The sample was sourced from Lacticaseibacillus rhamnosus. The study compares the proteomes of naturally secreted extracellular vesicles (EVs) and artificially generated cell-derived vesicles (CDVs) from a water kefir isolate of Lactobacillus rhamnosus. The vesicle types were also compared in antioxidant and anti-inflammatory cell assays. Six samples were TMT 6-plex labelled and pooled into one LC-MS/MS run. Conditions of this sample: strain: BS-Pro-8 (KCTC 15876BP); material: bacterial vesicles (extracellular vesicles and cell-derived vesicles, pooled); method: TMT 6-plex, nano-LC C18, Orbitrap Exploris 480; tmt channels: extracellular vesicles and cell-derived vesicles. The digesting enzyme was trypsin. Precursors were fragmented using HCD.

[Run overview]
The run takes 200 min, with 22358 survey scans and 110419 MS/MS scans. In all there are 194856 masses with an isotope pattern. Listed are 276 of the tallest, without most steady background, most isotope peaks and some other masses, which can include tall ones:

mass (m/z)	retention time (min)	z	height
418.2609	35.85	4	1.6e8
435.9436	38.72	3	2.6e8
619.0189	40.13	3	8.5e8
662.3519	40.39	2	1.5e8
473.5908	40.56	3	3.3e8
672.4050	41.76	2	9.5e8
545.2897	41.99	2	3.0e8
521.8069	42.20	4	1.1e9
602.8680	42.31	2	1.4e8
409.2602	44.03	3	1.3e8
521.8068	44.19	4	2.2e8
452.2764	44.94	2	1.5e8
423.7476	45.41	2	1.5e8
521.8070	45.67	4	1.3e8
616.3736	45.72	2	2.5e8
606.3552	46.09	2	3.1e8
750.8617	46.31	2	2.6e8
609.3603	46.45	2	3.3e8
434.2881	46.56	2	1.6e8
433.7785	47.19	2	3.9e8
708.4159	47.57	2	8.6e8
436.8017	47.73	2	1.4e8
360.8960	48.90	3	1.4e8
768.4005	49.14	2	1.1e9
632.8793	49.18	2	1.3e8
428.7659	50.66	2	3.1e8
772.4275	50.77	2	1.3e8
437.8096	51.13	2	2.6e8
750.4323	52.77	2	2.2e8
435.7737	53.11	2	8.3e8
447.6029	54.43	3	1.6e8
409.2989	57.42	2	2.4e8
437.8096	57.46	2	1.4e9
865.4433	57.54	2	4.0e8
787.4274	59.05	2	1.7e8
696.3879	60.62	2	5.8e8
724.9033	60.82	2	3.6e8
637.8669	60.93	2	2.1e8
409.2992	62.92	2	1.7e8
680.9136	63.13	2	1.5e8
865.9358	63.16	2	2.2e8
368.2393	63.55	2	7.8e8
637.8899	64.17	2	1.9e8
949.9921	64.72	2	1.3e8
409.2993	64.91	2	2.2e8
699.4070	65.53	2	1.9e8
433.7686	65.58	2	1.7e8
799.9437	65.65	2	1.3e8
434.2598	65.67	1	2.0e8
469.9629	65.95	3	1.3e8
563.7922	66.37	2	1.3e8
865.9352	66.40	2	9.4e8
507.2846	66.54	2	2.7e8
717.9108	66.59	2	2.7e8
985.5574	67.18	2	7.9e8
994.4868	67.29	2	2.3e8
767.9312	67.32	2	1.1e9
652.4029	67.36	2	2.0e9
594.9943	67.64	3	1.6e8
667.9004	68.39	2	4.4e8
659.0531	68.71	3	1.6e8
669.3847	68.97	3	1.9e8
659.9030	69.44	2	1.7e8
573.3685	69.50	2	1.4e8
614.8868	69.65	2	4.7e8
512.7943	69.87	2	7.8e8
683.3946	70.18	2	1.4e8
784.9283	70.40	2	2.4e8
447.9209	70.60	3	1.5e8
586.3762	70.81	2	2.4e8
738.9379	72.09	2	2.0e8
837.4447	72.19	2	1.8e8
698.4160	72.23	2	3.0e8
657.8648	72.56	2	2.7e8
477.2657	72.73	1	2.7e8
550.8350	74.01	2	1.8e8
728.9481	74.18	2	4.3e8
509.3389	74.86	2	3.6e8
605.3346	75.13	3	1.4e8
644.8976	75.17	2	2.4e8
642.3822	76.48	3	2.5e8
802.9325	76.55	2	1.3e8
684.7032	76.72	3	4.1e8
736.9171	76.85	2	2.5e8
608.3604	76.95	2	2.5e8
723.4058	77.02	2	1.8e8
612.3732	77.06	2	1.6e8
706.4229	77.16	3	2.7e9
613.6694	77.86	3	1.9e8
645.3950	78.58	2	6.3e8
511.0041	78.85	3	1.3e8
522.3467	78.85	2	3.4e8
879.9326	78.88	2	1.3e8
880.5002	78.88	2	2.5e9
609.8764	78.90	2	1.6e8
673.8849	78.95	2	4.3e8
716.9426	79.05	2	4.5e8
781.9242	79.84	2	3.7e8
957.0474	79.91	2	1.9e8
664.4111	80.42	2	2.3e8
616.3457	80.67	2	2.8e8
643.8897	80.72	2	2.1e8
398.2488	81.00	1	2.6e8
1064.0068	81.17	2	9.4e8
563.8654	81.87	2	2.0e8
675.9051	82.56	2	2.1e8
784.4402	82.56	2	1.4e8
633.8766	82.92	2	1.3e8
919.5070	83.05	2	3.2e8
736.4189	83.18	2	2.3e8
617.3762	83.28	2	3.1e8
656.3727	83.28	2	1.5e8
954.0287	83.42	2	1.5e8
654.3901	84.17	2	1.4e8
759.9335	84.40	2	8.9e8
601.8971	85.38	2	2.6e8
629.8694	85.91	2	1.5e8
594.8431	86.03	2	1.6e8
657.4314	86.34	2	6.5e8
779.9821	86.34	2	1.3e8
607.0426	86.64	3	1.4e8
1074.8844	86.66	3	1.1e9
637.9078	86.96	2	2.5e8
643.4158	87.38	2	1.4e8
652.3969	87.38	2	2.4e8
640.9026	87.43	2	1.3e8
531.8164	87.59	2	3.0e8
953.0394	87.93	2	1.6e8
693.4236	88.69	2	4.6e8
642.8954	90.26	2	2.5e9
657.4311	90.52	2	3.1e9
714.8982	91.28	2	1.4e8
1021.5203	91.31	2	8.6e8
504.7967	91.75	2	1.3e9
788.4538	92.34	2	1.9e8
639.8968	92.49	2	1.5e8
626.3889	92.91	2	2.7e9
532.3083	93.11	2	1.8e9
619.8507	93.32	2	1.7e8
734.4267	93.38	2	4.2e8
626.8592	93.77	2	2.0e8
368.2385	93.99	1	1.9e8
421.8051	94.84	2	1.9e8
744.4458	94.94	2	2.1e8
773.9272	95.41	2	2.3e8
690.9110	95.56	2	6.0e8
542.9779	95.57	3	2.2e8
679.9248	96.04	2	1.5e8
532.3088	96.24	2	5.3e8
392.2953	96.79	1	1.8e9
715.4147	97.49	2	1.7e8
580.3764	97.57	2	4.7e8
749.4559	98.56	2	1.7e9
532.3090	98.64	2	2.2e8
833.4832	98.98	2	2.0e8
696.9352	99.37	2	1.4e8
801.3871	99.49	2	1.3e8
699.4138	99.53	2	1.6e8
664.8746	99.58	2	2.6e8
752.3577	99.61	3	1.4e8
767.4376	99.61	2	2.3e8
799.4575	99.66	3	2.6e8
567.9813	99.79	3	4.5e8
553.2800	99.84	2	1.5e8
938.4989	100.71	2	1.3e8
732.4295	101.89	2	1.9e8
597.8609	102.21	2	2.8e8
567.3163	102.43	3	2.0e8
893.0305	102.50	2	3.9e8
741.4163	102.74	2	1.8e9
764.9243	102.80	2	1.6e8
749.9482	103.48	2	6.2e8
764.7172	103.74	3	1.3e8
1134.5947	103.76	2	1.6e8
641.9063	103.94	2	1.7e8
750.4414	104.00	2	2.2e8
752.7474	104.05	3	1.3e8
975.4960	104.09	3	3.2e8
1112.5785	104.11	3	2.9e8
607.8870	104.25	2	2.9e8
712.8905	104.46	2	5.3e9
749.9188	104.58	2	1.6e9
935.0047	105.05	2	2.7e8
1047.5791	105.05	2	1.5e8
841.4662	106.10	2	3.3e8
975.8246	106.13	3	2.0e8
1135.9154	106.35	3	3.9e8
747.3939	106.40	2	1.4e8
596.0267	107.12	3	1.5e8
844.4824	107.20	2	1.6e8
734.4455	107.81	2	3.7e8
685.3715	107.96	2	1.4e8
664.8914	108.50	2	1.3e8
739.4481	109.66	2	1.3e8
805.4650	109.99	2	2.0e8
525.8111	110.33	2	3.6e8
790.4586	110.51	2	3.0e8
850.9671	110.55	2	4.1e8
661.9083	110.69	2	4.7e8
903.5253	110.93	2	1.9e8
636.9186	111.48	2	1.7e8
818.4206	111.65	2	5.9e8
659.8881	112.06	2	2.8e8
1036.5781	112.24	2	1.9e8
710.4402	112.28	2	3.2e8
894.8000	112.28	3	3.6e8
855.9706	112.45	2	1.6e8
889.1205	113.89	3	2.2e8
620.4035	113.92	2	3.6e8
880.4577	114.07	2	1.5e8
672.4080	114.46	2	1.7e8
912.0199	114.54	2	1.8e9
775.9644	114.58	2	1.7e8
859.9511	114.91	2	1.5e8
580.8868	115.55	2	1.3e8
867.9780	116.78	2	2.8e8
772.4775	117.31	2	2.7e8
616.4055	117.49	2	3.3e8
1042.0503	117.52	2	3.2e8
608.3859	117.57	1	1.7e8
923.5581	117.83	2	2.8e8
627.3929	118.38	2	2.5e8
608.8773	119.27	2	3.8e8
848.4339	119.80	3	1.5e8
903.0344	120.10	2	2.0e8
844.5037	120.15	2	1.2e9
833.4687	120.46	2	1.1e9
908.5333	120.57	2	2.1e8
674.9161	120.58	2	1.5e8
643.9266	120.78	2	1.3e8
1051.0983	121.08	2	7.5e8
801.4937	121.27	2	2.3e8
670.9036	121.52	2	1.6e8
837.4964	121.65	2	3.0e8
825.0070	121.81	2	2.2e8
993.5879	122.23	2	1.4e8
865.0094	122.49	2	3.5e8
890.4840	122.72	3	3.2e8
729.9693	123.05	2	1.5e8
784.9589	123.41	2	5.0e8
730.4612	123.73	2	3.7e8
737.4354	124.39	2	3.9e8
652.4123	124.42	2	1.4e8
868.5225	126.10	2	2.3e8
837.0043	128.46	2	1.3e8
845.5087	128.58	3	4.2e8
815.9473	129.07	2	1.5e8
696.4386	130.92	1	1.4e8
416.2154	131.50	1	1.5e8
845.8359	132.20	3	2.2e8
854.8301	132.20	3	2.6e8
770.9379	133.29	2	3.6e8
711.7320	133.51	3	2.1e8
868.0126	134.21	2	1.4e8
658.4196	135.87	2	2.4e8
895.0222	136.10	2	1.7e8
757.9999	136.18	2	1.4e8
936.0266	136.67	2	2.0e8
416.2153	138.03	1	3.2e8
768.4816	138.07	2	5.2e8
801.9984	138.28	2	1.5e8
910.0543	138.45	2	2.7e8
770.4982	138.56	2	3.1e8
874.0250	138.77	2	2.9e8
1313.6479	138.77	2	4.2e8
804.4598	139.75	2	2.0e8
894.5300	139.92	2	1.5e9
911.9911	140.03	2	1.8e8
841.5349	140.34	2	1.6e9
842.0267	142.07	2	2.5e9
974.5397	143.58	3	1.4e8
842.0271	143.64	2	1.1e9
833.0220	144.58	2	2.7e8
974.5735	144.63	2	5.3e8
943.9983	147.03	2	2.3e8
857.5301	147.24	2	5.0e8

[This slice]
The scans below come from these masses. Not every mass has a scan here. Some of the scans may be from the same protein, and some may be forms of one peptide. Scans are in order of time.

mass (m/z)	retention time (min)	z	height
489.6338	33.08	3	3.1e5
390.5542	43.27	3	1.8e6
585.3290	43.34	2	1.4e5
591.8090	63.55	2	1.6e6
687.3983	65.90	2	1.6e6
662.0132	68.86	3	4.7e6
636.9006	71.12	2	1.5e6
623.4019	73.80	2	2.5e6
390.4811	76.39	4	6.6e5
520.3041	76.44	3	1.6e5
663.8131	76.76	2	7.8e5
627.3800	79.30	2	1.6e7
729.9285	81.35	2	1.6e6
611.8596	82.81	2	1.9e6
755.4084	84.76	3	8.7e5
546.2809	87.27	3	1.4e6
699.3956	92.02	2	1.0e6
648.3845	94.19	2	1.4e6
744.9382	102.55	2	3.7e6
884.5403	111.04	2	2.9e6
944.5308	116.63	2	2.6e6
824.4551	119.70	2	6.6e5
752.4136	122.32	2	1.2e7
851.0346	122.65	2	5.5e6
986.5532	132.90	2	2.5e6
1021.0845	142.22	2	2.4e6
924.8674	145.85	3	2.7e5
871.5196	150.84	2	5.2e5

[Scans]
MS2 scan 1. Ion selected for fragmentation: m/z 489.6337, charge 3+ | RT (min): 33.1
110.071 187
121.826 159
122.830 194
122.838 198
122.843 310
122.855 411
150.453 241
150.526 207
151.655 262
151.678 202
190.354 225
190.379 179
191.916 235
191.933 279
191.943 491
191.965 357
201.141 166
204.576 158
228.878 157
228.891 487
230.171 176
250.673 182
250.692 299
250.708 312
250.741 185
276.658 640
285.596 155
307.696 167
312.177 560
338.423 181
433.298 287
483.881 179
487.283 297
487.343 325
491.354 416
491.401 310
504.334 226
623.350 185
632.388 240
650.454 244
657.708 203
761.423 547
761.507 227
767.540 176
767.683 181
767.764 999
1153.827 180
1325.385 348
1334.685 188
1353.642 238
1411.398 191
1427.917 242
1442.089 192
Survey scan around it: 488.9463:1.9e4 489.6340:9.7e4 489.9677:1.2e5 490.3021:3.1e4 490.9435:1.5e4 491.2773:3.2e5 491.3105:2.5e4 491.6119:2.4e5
Peptide matches: {"(tmt)-GHQAVIQAGK(tmt)": "likely, 70%"}
Source protein: Riboflavin biosynthesis protein (BWR10_07595, A0AAQ2MWN4), if the peptide is right
Labelled peaks:
Imm-H: 110.071
intact tag: 230.171
b(3)++: 276.658
b(4)++: 312.177
y(2): 433.298
y(3): 504.334
b(4): 623.350
y(4): 632.388

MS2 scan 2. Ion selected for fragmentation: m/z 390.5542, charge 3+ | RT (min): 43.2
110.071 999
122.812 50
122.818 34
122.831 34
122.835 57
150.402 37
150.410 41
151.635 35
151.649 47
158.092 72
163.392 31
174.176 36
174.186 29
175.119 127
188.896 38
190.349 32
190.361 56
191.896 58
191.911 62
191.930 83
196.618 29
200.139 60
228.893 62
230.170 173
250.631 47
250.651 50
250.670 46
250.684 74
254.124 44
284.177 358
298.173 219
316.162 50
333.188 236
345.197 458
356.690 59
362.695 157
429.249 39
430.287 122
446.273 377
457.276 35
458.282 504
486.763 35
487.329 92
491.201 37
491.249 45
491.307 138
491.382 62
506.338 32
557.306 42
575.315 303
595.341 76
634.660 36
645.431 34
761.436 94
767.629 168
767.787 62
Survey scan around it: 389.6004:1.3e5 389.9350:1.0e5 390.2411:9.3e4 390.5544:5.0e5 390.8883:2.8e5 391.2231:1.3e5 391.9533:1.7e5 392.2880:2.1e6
Peptide matches: {"(tmt)-DLHELGTR": "near certain, 99%"}
Source protein: Chaperone protein ClpB (clpB, A0AB74ICC0)
Labelled peaks:
Imm-H: 110.071
y(1)-NH3: 158.092
y(1): 175.119
intact tag: 230.170
b(3)++: 298.173
y(3)-NH3: 316.162
y(3): 333.188
b(1): 345.197
y(6)++: 356.690
b(4)++: 362.695
y(4)-NH3: 429.249
a(2): 430.287
y(4): 446.273
b(2): 458.282
y(5)-H2O: 557.306
y(5): 575.315
b(3): 595.341

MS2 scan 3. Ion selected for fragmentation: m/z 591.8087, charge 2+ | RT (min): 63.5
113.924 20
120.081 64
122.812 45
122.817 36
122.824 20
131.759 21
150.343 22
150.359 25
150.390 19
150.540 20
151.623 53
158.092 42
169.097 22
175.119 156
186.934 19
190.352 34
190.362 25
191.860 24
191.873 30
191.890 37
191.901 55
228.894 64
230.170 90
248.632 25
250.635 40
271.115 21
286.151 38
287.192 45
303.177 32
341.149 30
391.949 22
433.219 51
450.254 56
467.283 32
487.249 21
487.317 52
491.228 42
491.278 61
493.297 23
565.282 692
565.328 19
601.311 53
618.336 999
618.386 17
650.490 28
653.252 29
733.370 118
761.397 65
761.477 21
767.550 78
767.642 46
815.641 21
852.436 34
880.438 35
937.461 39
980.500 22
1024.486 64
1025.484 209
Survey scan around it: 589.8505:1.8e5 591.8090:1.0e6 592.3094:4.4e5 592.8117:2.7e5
Peptide matches: {"(tmt)-GYDPAFGAR": "near certain, 99%"}
Source protein: Chaperone protein ClpB (clpB, A0AB74ICC0)
Labelled peaks:
Imm-F: 120.081
y(1)-NH3: 158.092
PA internal: 169.097
y(1): 175.119
intact tag: 230.170
y(3)-NH3: 286.151
b(1): 287.192
y(3): 303.177
y(4)-NH3: 433.219
b(2): 450.254
b(3): 565.282
y(6)-NH3: 601.311
y(6): 618.336
b(5): 733.370
b(6): 880.438
b(7): 937.461

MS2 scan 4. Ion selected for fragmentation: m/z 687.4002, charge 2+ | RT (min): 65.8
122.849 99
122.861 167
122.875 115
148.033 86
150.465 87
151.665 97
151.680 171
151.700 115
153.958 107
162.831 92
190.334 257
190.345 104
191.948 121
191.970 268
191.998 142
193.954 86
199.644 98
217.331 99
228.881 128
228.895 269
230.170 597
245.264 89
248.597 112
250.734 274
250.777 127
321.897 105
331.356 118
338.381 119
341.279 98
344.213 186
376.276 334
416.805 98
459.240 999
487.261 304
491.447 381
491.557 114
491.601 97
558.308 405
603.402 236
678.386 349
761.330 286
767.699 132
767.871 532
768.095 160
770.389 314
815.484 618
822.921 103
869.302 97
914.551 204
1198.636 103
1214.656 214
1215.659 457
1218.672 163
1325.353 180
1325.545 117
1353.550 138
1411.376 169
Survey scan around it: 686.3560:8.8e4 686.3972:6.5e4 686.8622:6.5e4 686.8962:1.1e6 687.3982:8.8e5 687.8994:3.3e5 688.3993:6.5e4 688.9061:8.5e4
Peptide matches: {"(tmt)-NDVPDNLK(tmt) as its M+1 isotope": "near certain, 98%"}
Source protein: Chaperone protein ClpB (clpB, A0AB74ICC0)
Labelled peaks:
intact tag: 230.170
b(1): 344.213
y(1): 376.276
b(2): 459.240
b(3): 558.308
y(3): 603.402
prec-NH3++: 678.386
b(5): 770.389
y(5): 815.484
y(6): 914.551

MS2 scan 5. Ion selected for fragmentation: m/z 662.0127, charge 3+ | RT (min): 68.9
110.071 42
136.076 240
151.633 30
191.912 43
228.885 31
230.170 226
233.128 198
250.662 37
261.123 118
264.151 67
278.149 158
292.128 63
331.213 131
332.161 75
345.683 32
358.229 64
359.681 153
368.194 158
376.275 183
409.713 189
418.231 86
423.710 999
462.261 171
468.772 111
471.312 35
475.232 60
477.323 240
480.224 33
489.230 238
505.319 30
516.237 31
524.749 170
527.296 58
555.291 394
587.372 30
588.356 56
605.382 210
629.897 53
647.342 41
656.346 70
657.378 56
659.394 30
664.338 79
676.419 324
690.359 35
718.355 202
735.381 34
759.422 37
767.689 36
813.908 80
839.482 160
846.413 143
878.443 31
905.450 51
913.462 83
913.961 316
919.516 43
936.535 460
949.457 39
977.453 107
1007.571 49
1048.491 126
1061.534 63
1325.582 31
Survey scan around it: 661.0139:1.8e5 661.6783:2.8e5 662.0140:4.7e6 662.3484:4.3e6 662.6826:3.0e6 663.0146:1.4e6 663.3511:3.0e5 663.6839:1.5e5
Peptide matches: {"(tmt)-GMHYQMAPYAQTK(tmt)": "near certain, 99%"}
Source protein: dTDP-4-dehydrorhamnose 3,5-epimerase (rfbC, A0A5P5ZFW8)
Labelled peaks:
Imm-H: 110.071
Imm-Y: 136.076
intact tag: 230.170
PY-CO internal: 233.128
PY internal: 261.123
b(3)++: 278.149
YQ internal: 292.128
APY internal: 332.161
b(4)++: 359.681
y(1): 376.275
b(2): 418.231
b(5)++: 423.710
y(6)++: 468.772
y(2): 477.323
b(6)-H2O++: 480.224
b(6)++: 489.230
b(7)-NH3++: 516.237
b(7)++: 524.749
a(3): 527.296
b(3): 555.291
y(3)-H2O: 587.372
y(3)-NH3: 588.356
y(3): 605.382
y(4)-NH3: 659.394
y(4): 676.419
a(4): 690.359
b(4): 718.355
y(5): 839.482
b(5): 846.413
y(6)-NH3: 919.516
y(6): 936.535
a(6): 949.457
b(6): 977.453
y(7): 1007.571
b(7): 1048.491

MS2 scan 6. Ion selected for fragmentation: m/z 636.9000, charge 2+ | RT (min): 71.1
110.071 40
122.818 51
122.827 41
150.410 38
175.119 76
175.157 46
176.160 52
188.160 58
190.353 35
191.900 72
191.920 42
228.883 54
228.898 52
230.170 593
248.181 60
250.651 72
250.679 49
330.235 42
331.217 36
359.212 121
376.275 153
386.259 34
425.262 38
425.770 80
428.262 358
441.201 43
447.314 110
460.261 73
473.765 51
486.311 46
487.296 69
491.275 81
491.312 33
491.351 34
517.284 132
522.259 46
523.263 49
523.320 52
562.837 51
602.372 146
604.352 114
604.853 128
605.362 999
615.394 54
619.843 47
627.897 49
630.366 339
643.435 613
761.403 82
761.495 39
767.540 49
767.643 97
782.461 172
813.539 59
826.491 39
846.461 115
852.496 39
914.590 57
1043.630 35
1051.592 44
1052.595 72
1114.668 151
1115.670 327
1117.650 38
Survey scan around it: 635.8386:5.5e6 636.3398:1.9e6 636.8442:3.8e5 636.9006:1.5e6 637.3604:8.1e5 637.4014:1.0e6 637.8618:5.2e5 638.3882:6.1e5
Peptide matches: {"(tmt)-ETGIPVAK(tmt)": "near certain, 99%"}
Source protein: Chaperone protein ClpB (clpB, A0AB74ICC0)
Labelled peaks:
intact tag: 230.170
a(1): 331.217
b(1): 359.212
y(1): 376.275
y(2): 447.314
b(2): 460.261
b(3): 517.284
a(4): 602.372
prec-H2O++: 627.897
b(4): 630.366
y(4): 643.435
y(6): 813.539
b(6): 826.491
y(7): 914.590

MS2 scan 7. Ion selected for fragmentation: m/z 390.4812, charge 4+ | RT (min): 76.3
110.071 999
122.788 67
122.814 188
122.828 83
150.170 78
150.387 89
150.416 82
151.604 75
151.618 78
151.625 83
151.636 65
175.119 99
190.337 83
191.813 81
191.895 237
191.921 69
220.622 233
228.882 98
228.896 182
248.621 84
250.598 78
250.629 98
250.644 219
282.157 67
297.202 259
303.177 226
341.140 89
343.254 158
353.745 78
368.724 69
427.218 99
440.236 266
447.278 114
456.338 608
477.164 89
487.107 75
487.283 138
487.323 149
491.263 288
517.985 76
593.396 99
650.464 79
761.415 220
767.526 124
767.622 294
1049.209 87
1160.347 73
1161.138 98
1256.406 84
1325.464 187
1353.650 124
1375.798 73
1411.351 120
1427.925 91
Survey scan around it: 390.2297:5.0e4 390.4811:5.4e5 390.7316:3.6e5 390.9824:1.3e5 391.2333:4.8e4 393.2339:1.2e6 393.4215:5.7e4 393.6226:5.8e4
Peptide matches: {"(tmt)-LLHLADNLHQR": "near certain, 99%"}
Source protein: Chaperone protein ClpB (clpB, A0AB74ICC0)
Labelled peaks:
Imm-H: 110.071
y(1): 175.119
y(3)++: 220.622
b(3)++: 297.202
y(2): 303.177
b(1): 343.254
b(4)++: 353.745
y(7)++: 427.218
y(3): 440.236
b(2): 456.338
b(3): 593.396

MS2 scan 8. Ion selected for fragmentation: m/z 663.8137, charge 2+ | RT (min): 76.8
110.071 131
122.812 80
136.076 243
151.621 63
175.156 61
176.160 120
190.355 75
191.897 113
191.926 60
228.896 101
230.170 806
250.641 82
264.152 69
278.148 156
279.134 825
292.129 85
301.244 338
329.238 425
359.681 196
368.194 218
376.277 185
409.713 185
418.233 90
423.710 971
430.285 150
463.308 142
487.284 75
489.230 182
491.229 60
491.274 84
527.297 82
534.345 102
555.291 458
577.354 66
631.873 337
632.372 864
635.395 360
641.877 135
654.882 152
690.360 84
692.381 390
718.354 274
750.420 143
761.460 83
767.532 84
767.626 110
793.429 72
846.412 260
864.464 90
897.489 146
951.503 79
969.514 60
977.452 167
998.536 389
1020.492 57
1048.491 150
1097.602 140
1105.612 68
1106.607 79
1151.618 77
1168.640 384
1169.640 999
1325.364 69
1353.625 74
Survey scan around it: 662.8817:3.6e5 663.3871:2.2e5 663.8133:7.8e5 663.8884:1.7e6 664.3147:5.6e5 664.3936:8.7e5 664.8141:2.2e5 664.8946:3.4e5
Relative to scan 5, this peptide measures about 657.40 Da lighter. Recurring here: scan 5's b(3), b(4), b(4)++, b(5), b(5)++, b(6), b(6)++ and b(7). Moved by the same mass: that scan's y(6) to 279.134 (y(2) here).
Peptide matches: {"(tmt)-GMHYQMAPY": "near certain, 98%"}
Source protein: dTDP-4-dehydrorhamnose 3,5-epimerase (rfbC, A0A5P5ZFW8)
Labelled peaks:
Imm-H: 110.071
Imm-Y: 136.076
intact tag: 230.170
y(2): 279.134
b(4)++: 359.681
b(2): 418.233
b(5)++: 423.710
b(6)++: 489.230
a(3): 527.297
b(3): 555.291
a(4): 690.360
b(4): 718.354
b(5): 846.412
b(6): 977.452
a(7): 1020.492
b(7): 1048.491

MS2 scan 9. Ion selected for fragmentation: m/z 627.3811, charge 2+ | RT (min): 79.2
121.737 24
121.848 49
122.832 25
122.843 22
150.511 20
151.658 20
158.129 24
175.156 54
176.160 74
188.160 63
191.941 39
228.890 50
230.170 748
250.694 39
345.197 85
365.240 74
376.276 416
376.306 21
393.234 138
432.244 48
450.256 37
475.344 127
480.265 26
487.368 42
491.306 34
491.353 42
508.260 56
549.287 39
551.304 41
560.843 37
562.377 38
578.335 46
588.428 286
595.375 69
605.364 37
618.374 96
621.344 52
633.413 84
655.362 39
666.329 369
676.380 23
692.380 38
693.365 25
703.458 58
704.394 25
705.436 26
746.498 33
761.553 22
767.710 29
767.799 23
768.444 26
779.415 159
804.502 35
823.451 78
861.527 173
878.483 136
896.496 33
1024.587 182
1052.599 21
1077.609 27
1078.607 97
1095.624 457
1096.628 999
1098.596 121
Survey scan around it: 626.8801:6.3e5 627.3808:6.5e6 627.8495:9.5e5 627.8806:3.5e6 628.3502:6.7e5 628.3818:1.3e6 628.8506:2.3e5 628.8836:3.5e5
Peptide matches: {"(tmt)-YGTDLVK(tmt)": "very likely, 90%"}
Source protein: Chaperone protein ClpB (clpB, A0AB74ICC0)
Labelled peaks:
intact tag: 230.170
a(1): 365.240
y(1): 376.276
b(1): 393.234
b(2)-H2O: 432.244
b(2): 450.256
y(2): 475.344
b(3): 551.304
y(3): 588.428
prec-H2O++: 618.374
b(4): 666.329
y(4): 703.458
b(5): 779.415
y(5): 804.502
y(6): 861.527
b(6): 878.483

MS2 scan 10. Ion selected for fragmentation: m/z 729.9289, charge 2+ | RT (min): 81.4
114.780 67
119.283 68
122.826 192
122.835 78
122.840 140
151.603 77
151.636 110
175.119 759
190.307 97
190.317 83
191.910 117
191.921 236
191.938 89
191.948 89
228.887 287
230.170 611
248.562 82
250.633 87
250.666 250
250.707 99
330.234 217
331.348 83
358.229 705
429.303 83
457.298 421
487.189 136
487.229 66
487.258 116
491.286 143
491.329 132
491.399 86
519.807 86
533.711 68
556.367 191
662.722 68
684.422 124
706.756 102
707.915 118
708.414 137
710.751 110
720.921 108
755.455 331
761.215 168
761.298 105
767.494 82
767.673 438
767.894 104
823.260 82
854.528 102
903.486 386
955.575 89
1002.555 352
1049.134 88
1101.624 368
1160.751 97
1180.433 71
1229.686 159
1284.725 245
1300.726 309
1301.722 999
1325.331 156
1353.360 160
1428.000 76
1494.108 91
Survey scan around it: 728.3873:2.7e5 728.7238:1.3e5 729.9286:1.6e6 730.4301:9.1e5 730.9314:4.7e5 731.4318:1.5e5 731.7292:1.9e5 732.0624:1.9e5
Peptide matches: {"(tmt)-QVVGAAVTTIDR": "near certain, 99%"}
Source protein: Formamidopyrimidine-DNA glycosylase (mutM, A0A7X2M2L1)
Labelled peaks:
y(1): 175.119
intact tag: 230.170
a(1): 330.234
b(1): 358.229
a(2): 429.303
b(2): 457.298
b(3): 556.367
b(5): 684.422
prec-H2O++: 720.921
b(6): 755.455
b(7): 854.528
y(9): 903.486
b(8): 955.575
y(10): 1002.555
y(11): 1101.624
b(11): 1284.725

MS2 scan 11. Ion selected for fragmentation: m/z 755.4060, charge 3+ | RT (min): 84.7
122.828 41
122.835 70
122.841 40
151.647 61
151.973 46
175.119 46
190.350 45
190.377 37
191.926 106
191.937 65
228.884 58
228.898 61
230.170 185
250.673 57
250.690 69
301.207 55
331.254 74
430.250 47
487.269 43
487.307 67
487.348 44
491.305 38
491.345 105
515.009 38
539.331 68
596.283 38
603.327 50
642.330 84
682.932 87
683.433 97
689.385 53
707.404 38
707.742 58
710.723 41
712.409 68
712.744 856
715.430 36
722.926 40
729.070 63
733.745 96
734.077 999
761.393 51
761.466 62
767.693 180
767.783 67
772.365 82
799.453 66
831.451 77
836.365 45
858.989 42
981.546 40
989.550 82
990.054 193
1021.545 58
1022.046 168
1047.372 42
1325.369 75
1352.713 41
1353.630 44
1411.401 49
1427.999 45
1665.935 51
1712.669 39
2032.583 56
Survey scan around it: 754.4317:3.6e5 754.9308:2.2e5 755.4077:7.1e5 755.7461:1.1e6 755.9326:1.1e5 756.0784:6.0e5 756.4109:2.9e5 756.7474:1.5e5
Peptide matches: {"(tmt)-AEGSM(ox)DAGNLLK(tmt)PM(ox)LAR": "very likely, 90%"}
Source protein: Chaperone protein ClpB (clpB, A0AB74ICC0)
Labelled peaks:
y(1): 175.119
intact tag: 230.170
b(1): 301.207
b(2): 430.250
b(3): 487.269
y(5)-CH4SO: 539.331
y(5): 603.327
prec-CH4SO+++: 734.077
b(6)-CH4SO: 772.365
b(12)++: 831.451
b(6): 836.365

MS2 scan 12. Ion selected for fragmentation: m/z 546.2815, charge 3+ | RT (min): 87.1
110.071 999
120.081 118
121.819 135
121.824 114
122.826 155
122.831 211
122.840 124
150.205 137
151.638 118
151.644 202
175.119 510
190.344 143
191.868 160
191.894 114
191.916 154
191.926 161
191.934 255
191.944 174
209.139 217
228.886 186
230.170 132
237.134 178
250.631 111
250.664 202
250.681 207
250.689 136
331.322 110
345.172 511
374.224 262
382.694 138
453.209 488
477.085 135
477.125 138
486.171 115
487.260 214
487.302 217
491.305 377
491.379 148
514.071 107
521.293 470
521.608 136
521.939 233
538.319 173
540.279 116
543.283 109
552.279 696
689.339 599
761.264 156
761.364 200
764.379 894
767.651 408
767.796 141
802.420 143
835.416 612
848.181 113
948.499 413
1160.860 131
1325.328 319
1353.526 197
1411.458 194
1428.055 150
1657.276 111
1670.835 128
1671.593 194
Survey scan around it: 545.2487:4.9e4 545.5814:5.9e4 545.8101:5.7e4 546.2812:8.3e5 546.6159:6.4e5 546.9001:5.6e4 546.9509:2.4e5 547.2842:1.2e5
Peptide matches: {"(tmt)-GSFQDALHVYDR": "near certain, 99%"}
Source protein: Formamidopyrimidine-DNA glycosylase (mutM, A0A7X2M2L1)
Labelled peaks:
Imm-H: 110.071
Imm-F: 120.081
y(1): 175.119
HV-CO internal: 209.139
intact tag: 230.170
HV internal: 237.134
y(5)++: 345.172
b(2): 374.224
y(3): 453.209
b(3): 521.293
prec-H2O+++: 540.279
b(8)++: 543.283
y(4): 552.279
y(5): 689.339
b(5): 764.379
y(6): 802.420
b(6): 835.416
b(7): 948.499

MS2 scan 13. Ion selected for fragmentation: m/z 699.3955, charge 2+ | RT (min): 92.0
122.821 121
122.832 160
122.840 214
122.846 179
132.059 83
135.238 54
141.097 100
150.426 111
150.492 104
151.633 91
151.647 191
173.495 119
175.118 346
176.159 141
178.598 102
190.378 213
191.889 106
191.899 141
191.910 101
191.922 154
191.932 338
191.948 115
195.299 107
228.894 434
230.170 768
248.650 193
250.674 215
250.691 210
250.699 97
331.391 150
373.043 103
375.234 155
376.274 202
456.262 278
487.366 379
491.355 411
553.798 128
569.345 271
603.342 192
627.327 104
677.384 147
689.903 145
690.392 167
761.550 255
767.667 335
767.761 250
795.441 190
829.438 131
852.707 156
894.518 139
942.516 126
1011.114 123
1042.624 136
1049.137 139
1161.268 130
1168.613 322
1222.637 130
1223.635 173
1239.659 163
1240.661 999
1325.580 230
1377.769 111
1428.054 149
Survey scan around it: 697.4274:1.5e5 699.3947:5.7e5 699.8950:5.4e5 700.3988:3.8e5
Peptide matches: {"(tmt)-PELPEVETVR": "near certain, 99%"}
Source protein: Formamidopyrimidine-DNA glycosylase (mutM, A0A7X2M2L1)
Labelled peaks:
y(1): 175.118
intact tag: 230.170
y(3): 375.234
b(2): 456.262
b(3): 569.345
y(5): 603.342
prec-H2O++: 690.392
b(5): 795.441
y(7): 829.438
b(6): 894.518
y(8): 942.516

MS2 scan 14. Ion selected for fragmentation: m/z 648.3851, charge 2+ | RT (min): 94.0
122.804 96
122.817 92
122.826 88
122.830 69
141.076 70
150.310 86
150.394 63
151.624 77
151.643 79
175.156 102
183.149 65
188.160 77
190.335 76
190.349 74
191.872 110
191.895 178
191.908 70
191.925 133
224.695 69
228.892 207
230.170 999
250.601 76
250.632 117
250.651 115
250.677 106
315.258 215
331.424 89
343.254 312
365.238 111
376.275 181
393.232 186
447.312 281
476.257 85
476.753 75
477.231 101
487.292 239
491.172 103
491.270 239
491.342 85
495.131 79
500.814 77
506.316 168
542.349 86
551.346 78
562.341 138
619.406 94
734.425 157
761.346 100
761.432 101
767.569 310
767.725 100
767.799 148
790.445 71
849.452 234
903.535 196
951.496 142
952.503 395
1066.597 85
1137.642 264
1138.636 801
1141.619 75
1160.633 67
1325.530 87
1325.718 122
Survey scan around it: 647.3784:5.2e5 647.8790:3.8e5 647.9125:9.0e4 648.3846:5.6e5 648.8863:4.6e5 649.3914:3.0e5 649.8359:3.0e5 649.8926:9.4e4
Peptide matches: {"(tmt)-YLLDDAK(tmt)": "near certain, 99%"}
Source protein: Chaperone protein ClpB (clpB, A0AB74ICC0)
Labelled peaks:
intact tag: 230.170
a(1): 365.238
y(1): 376.275
b(1): 393.232
y(2): 447.312
b(2): 506.316
y(3): 562.341
b(3): 619.406
b(4): 734.425
y(5): 790.445
b(5): 849.452
y(6): 903.535

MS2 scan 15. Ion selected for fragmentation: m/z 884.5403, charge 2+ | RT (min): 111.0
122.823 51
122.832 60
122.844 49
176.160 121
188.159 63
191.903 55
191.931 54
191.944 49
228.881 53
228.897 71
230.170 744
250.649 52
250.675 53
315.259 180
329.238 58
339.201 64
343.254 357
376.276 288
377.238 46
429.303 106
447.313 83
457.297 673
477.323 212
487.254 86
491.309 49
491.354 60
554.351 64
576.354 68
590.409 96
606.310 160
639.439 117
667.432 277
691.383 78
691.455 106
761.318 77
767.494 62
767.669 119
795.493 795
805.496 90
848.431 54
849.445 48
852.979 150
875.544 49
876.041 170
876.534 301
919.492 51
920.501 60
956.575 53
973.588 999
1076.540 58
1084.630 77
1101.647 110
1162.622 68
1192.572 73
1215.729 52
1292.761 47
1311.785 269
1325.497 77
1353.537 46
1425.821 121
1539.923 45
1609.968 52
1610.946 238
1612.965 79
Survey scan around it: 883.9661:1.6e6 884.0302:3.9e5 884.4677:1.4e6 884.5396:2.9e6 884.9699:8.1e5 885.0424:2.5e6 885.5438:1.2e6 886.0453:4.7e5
Peptide matches: {"(tmt)-LNPLQPANTLTK(tmt)": "near certain, 99%"}
Source protein: Formamidopyrimidine-DNA glycosylase (mutM, A0A7X2M2L1)
Labelled peaks:
intact tag: 230.170
a(1): 315.259
PLQ internal: 339.201
b(1): 343.254
y(1): 376.276
a(2): 429.303
b(2): 457.297
y(2): 477.323
b(3): 554.351
y(3): 590.409
a(4): 639.439
b(4): 667.432
y(4): 691.455
a(5): 767.494
b(5): 795.493
y(5): 805.496
y(6): 876.534
y(7): 973.588
y(8)-NH3: 1084.630
y(8): 1101.647
y(10): 1311.785
y(11): 1425.821

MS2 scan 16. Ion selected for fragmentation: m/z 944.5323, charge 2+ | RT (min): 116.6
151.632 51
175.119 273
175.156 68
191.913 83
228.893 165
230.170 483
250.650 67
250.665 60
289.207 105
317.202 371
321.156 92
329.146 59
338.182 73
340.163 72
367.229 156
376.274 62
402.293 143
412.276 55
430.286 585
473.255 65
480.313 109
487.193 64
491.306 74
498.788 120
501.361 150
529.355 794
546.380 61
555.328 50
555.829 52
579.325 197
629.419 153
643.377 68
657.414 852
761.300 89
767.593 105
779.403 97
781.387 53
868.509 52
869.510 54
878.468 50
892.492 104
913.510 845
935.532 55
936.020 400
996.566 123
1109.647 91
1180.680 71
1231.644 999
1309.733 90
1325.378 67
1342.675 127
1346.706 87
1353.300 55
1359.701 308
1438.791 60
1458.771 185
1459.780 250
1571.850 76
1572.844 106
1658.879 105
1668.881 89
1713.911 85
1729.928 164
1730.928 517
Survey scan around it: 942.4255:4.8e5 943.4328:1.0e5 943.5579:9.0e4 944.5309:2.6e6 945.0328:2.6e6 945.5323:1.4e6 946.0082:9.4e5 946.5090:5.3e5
Peptide matches: {"(tmt)-SLVQPNQLAEQIYR": "near certain, 99%"}
Source protein: Chaperone protein ClpB (clpB, A0AB74ICC0)
Labelled peaks:
y(1): 175.119
intact tag: 230.170
a(1): 289.207
b(1): 317.202
y(2)-NH3: 321.156
AEQ internal: 329.146
y(2): 338.182
QPN internal: 340.163
a(2): 402.293
b(2)-H2O: 412.276
b(2): 430.286
a(3): 501.361
b(3): 529.355
y(4): 579.325
a(4): 629.419
b(4): 657.414
y(6): 779.403
b(6): 868.509
b(6) isotope: 869.510
y(7): 892.492
prec-NH3++: 936.020
b(7): 996.566
b(8): 1109.647
b(9): 1180.680
y(10): 1231.644
b(10): 1309.733
y(11)-NH3: 1342.675
y(11): 1359.701
y(12): 1458.771
y(12) isotope: 1459.780
y(13): 1571.850
y(13) isotope: 1572.844

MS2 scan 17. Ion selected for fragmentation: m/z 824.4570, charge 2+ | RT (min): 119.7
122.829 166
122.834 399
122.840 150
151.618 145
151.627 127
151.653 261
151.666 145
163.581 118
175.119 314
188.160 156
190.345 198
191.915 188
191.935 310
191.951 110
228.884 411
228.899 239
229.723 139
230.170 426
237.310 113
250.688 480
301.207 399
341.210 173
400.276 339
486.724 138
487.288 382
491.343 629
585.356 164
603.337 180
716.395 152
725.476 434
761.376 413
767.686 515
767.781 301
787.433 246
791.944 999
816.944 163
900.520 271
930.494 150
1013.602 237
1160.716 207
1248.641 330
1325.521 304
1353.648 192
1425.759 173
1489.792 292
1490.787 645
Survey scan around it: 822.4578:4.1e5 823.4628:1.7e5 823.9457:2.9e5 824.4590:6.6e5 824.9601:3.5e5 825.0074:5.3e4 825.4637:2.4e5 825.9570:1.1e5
Peptide matches: {"(tmt)-AVANMALLPEYAR": "near certain, 99%"}
Source protein: Riboflavin biosynthesis protein (BWR10_07595, A0AAQ2MWN4)
Labelled peaks:
y(1): 175.119
intact tag: 230.170
b(1): 301.207
b(2): 400.276
b(4): 585.356
b(5): 716.395
b(6): 787.433
b(7): 900.520
b(8): 1013.602
y(11): 1248.641

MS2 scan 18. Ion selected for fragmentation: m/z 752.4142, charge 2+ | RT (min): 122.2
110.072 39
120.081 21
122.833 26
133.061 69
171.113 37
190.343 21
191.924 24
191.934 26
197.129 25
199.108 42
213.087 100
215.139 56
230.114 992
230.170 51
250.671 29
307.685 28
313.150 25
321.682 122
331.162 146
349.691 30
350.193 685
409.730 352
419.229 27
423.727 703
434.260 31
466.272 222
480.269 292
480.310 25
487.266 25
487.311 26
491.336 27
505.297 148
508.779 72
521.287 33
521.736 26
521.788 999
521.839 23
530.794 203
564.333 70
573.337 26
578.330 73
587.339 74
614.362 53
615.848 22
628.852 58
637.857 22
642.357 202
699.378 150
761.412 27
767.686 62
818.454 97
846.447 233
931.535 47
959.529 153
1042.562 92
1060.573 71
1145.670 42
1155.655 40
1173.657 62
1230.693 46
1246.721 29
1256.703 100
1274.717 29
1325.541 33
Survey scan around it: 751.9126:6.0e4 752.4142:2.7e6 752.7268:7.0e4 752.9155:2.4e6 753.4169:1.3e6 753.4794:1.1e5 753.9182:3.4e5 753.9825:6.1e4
Peptide matches: {"(tmt)-GFAHGFITLTPN": "near certain, 99%"}
Source protein: dTDP-4-dehydrorhamnose 3,5-epimerase (rfbC, A0A5P5ZFW8)
Labelled peaks:
Imm-H: 110.072
Imm-F: 120.081
y(1): 133.061
TP-CO internal: 171.113
IT-H2O internal: 197.129
TP internal: 199.108
y(2)-NH3: 213.087
IT internal: 215.139
y(2): 230.114
intact tag: 230.170
y(3)-H2O: 313.150
y(3): 331.162
GFIT internal: 419.229
b(6)++: 423.727
b(2): 434.260
b(7)++: 480.269
b(3): 505.297
b(8)-H2O++: 521.788
b(8)++: 530.794
b(9)-H2O++: 578.330
b(9)++: 587.339
a(4): 614.362
b(10)-H2O++: 628.852
b(10)++: 637.857
b(4): 642.357
b(5): 699.378
a(6): 818.454
b(6): 846.447
a(7): 931.535
b(7): 959.529
b(8)-H2O: 1042.562
b(8): 1060.573
a(9): 1145.670
b(9)-H2O: 1155.655
b(9): 1173.657
a(10): 1246.721
b(10)-H2O: 1256.703
b(10): 1274.717

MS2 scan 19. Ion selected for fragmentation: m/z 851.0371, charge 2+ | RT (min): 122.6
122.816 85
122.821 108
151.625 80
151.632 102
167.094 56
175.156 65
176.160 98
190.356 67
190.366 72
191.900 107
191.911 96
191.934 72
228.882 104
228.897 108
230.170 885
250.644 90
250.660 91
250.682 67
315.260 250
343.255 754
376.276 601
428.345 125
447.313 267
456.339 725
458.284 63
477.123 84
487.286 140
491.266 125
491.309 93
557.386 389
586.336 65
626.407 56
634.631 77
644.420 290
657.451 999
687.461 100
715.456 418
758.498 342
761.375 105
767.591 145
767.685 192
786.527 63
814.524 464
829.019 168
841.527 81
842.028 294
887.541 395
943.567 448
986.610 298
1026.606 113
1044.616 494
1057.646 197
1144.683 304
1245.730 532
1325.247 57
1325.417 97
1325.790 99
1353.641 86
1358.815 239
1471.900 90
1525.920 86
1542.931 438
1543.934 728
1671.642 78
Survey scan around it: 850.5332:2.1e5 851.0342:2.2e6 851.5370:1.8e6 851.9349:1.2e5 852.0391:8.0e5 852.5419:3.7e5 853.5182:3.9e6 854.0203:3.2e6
Peptide matches: {"(tmt)-LITSAVETPLAK(tmt)": "near certain, 99%"}
Source protein: Chaperone protein ClpB (clpB, A0AB74ICC0)
Labelled peaks:
intact tag: 230.170
a(1): 315.260
b(1): 343.255
y(1): 376.276
a(2): 428.345
y(2): 447.313
b(2): 456.339
b(3): 557.386
b(4)-H2O: 626.407
b(4): 644.420
y(4): 657.451
a(5): 687.461
b(5): 715.456
y(5): 758.498
a(6): 786.527
b(6): 814.524
prec-H2O++: 842.028
y(6): 887.541
b(7): 943.567
y(7): 986.610
b(8)-H2O: 1026.606
b(8): 1044.616
y(8): 1057.646
y(9): 1144.683
y(10): 1245.730
b(11): 1325.790
y(11): 1358.815

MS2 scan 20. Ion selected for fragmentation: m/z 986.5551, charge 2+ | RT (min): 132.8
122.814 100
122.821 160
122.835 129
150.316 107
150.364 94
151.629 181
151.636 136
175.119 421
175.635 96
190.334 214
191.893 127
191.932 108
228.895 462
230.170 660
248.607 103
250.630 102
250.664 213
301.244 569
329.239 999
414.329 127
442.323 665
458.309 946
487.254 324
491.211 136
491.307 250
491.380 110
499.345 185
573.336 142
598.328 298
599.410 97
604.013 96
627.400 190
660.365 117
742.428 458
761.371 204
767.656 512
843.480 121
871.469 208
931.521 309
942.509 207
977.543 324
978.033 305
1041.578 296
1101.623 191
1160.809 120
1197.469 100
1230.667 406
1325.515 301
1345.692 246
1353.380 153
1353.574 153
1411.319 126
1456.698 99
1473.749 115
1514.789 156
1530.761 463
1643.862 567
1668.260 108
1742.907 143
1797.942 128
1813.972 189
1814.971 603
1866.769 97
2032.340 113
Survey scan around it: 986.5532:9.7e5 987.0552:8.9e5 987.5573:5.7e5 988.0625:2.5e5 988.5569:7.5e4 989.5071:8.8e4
Peptide matches: {"(tmt)-VIGQDEAVTAVSDAVLR": "near certain, 99%"}
Source protein: Chaperone protein ClpB (clpB, A0AB74ICC0)
Labelled peaks:
y(1): 175.119
intact tag: 230.170
a(1): 301.244
b(1): 329.239
a(2): 414.329
b(2): 442.323
y(4): 458.309
b(3): 499.345
y(5): 573.336
a(4): 599.410
b(4): 627.400
y(6): 660.365
b(5): 742.428
a(6): 843.480
b(6): 871.469
y(9): 931.521
b(7): 942.509
prec-H2O++: 977.543
prec-NH3++: 978.033
b(8): 1041.578
y(11): 1101.623
y(12): 1230.667
y(13): 1345.692
y(14): 1473.749
b(13): 1514.789
y(15): 1530.761
y(16): 1643.862

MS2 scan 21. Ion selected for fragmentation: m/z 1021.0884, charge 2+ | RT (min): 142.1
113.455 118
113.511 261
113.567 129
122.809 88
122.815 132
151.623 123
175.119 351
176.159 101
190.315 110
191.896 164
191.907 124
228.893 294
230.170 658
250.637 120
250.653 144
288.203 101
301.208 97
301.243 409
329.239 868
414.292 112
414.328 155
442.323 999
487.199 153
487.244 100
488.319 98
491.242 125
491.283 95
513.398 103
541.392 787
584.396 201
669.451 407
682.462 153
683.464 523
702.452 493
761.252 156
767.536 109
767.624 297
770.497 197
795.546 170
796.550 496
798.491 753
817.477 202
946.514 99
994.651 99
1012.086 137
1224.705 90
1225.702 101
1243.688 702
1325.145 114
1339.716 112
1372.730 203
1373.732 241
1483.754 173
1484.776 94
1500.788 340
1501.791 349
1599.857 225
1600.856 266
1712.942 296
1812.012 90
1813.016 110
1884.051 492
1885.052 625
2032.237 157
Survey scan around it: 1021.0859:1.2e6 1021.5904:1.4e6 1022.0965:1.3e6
Peptide matches: {"(tmt)-VLVQEPTVEDTISILR": "near certain, 99%"}
Source protein: Chaperone protein ClpB (clpB, A0AB74ICC0)
Labelled peaks:
y(1): 175.119
intact tag: 230.170
y(2): 288.203
a(1): 301.243
b(1): 329.239
a(2): 414.328
b(2): 442.323
y(4): 488.319
a(3): 513.398
b(3): 541.392
b(4): 669.451
y(6): 702.452
a(5): 770.497
b(5): 798.491
y(7): 817.477
y(8): 946.514
prec-H2O++: 1012.086
b(9): 1224.705
b(9) isotope: 1225.702
y(11): 1243.688
y(12): 1372.730
y(12) isotope: 1373.732
y(13)-NH3: 1483.754
y(13): 1500.788
y(13) isotope: 1501.791
y(14): 1599.857
y(14) isotope: 1600.856
y(15): 1712.942

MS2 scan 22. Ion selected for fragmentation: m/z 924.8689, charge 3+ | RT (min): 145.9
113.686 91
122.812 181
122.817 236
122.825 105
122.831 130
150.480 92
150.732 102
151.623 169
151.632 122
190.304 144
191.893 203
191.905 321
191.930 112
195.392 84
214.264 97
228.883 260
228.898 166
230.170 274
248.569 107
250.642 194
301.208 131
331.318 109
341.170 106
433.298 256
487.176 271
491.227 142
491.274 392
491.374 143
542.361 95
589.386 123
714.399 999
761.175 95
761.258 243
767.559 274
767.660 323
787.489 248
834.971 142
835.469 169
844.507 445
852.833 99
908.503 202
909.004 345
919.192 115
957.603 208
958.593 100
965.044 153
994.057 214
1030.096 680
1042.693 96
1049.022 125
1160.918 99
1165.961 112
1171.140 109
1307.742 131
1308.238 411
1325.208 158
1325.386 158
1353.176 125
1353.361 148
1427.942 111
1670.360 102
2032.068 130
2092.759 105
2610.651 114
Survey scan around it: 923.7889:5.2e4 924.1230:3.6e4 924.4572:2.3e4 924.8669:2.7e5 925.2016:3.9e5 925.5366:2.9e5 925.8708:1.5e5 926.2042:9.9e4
Peptide matches: {"(tmt)-AGLQDPSRPLGSFLFLGPTGVGK(tmt)": "very likely, 90%"}
Source protein: Chaperone protein ClpB (clpB, A0AB74ICC0)
Labelled peaks:
intact tag: 230.170
b(1): 301.208
y(2): 433.298
y(4): 589.386
b(5): 714.399
y(6): 787.489
b(14)++: 834.971
b(14)++ isotope: 835.469
y(7): 844.507
b(15)++: 908.503
b(15)++ isotope: 909.004
prec-NH3+++: 919.192
y(8): 957.603
b(16)++: 965.044
y(18)++: 1030.096

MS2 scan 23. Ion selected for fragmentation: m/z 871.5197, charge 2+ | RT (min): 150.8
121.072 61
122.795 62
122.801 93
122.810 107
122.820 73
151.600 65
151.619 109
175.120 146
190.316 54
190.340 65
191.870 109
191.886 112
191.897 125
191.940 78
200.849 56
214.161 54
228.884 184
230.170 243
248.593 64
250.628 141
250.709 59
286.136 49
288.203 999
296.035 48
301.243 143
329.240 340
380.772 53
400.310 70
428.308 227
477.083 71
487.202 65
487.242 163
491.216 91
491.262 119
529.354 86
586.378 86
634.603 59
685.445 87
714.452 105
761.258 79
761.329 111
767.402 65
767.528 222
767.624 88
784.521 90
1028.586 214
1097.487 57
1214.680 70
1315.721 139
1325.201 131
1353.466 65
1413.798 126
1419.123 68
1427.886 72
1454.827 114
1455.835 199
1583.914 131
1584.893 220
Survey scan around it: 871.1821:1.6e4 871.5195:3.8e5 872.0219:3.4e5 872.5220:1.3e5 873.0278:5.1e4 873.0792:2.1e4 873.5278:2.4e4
Peptide matches: {"(tmt)-VVTGVVEDVLVDIR": "near certain, 99%"}
Source protein: dTDP-4-dehydrorhamnose 3,5-epimerase (rfbC, A0A5P5ZFW8)
Labelled peaks:
y(1): 175.120
intact tag: 230.170
y(2): 288.203
a(1): 301.243
b(1): 329.240
a(2): 400.310
b(2): 428.308
b(3): 529.354
b(4): 586.378
b(5): 685.445
y(6): 714.452
b(6): 784.521
b(8): 1028.586
y(13): 1413.798
b(12): 1454.827
b(12) isotope: 1455.835

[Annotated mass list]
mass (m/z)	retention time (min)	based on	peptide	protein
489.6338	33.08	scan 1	(tmt)-GHQAVIQAGK(tmt) (uncertain)	Riboflavin biosynthesis protein (A0AAQ2MWN4), if the peptide is right
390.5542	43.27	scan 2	(tmt)-DLHELGTR	clpB
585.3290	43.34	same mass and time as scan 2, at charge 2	(tmt)-DLHELGTR	clpB
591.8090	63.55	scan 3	(tmt)-GYDPAFGAR	clpB
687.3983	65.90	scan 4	(tmt)-NDVPDNLK(tmt) as its M+1 isotope	clpB
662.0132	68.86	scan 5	(tmt)-GMHYQMAPYAQTK(tmt)	rfbC
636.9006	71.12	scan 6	(tmt)-ETGIPVAK(tmt)	clpB
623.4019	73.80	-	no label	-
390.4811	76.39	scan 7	(tmt)-LLHLADNLHQR	clpB
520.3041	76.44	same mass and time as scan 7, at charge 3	(tmt)-LLHLADNLHQR	clpB
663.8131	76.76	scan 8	(tmt)-GMHYQMAPY	rfbC
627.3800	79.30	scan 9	(tmt)-YGTDLVK(tmt)	clpB
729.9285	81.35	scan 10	(tmt)-QVVGAAVTTIDR	mutM
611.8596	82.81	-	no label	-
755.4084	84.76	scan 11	(tmt)-AEGSM(ox)DAGNLLK(tmt)PM(ox)LAR	clpB
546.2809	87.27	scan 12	(tmt)-GSFQDALHVYDR	mutM
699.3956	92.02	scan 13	(tmt)-PELPEVETVR	mutM
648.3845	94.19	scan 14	(tmt)-YLLDDAK(tmt)	clpB
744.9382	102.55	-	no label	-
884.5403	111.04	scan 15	(tmt)-LNPLQPANTLTK(tmt)	mutM
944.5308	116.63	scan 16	(tmt)-SLVQPNQLAEQIYR	clpB
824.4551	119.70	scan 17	(tmt)-AVANMALLPEYAR	Riboflavin biosynthesis protein (A0AAQ2MWN4)
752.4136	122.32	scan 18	(tmt)-GFAHGFITLTPN	rfbC
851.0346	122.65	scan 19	(tmt)-LITSAVETPLAK(tmt)	clpB
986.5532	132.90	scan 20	(tmt)-VIGQDEAVTAVSDAVLR	clpB
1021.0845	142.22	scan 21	(tmt)-VLVQEPTVEDTISILR	clpB
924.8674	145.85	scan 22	(tmt)-AGLQDPSRPLGSFLFLGPTGVGK(tmt)	clpB
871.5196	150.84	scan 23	(tmt)-VVTGVVEDVLVDIR	rfbC

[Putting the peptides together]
- Scans 2, 3, 4, 6, 7, 9, 11, 14, 16, 19, 20, 21 and 22: 13 peptides of Chaperone protein ClpB (clpB, A0AB74ICC0). These scans cover residues 37-50, 126-132, 166-172, 228-235, 291-307, 338-353, 545-552, 561-588, 591-613, 782-789, 811-819 and 824-835 of its 868 residues.
- Scans 5, 8, 18 and 23: 4 peptides of dTDP-4-dehydrorhamnose 3,5-epimerase (rfbC, A0A5P5ZFW8). These scans cover residues 62-74, 78-91 and 118-129 of its 190 residues.
- Scans 10, 12, 13 and 15: 4 peptides of Formamidopyrimidine-DNA glycosylase (mutM, A0A7X2M2L1). These scans cover residues 2-11, 44-55, 186-197 and 233-244 of its 282 residues.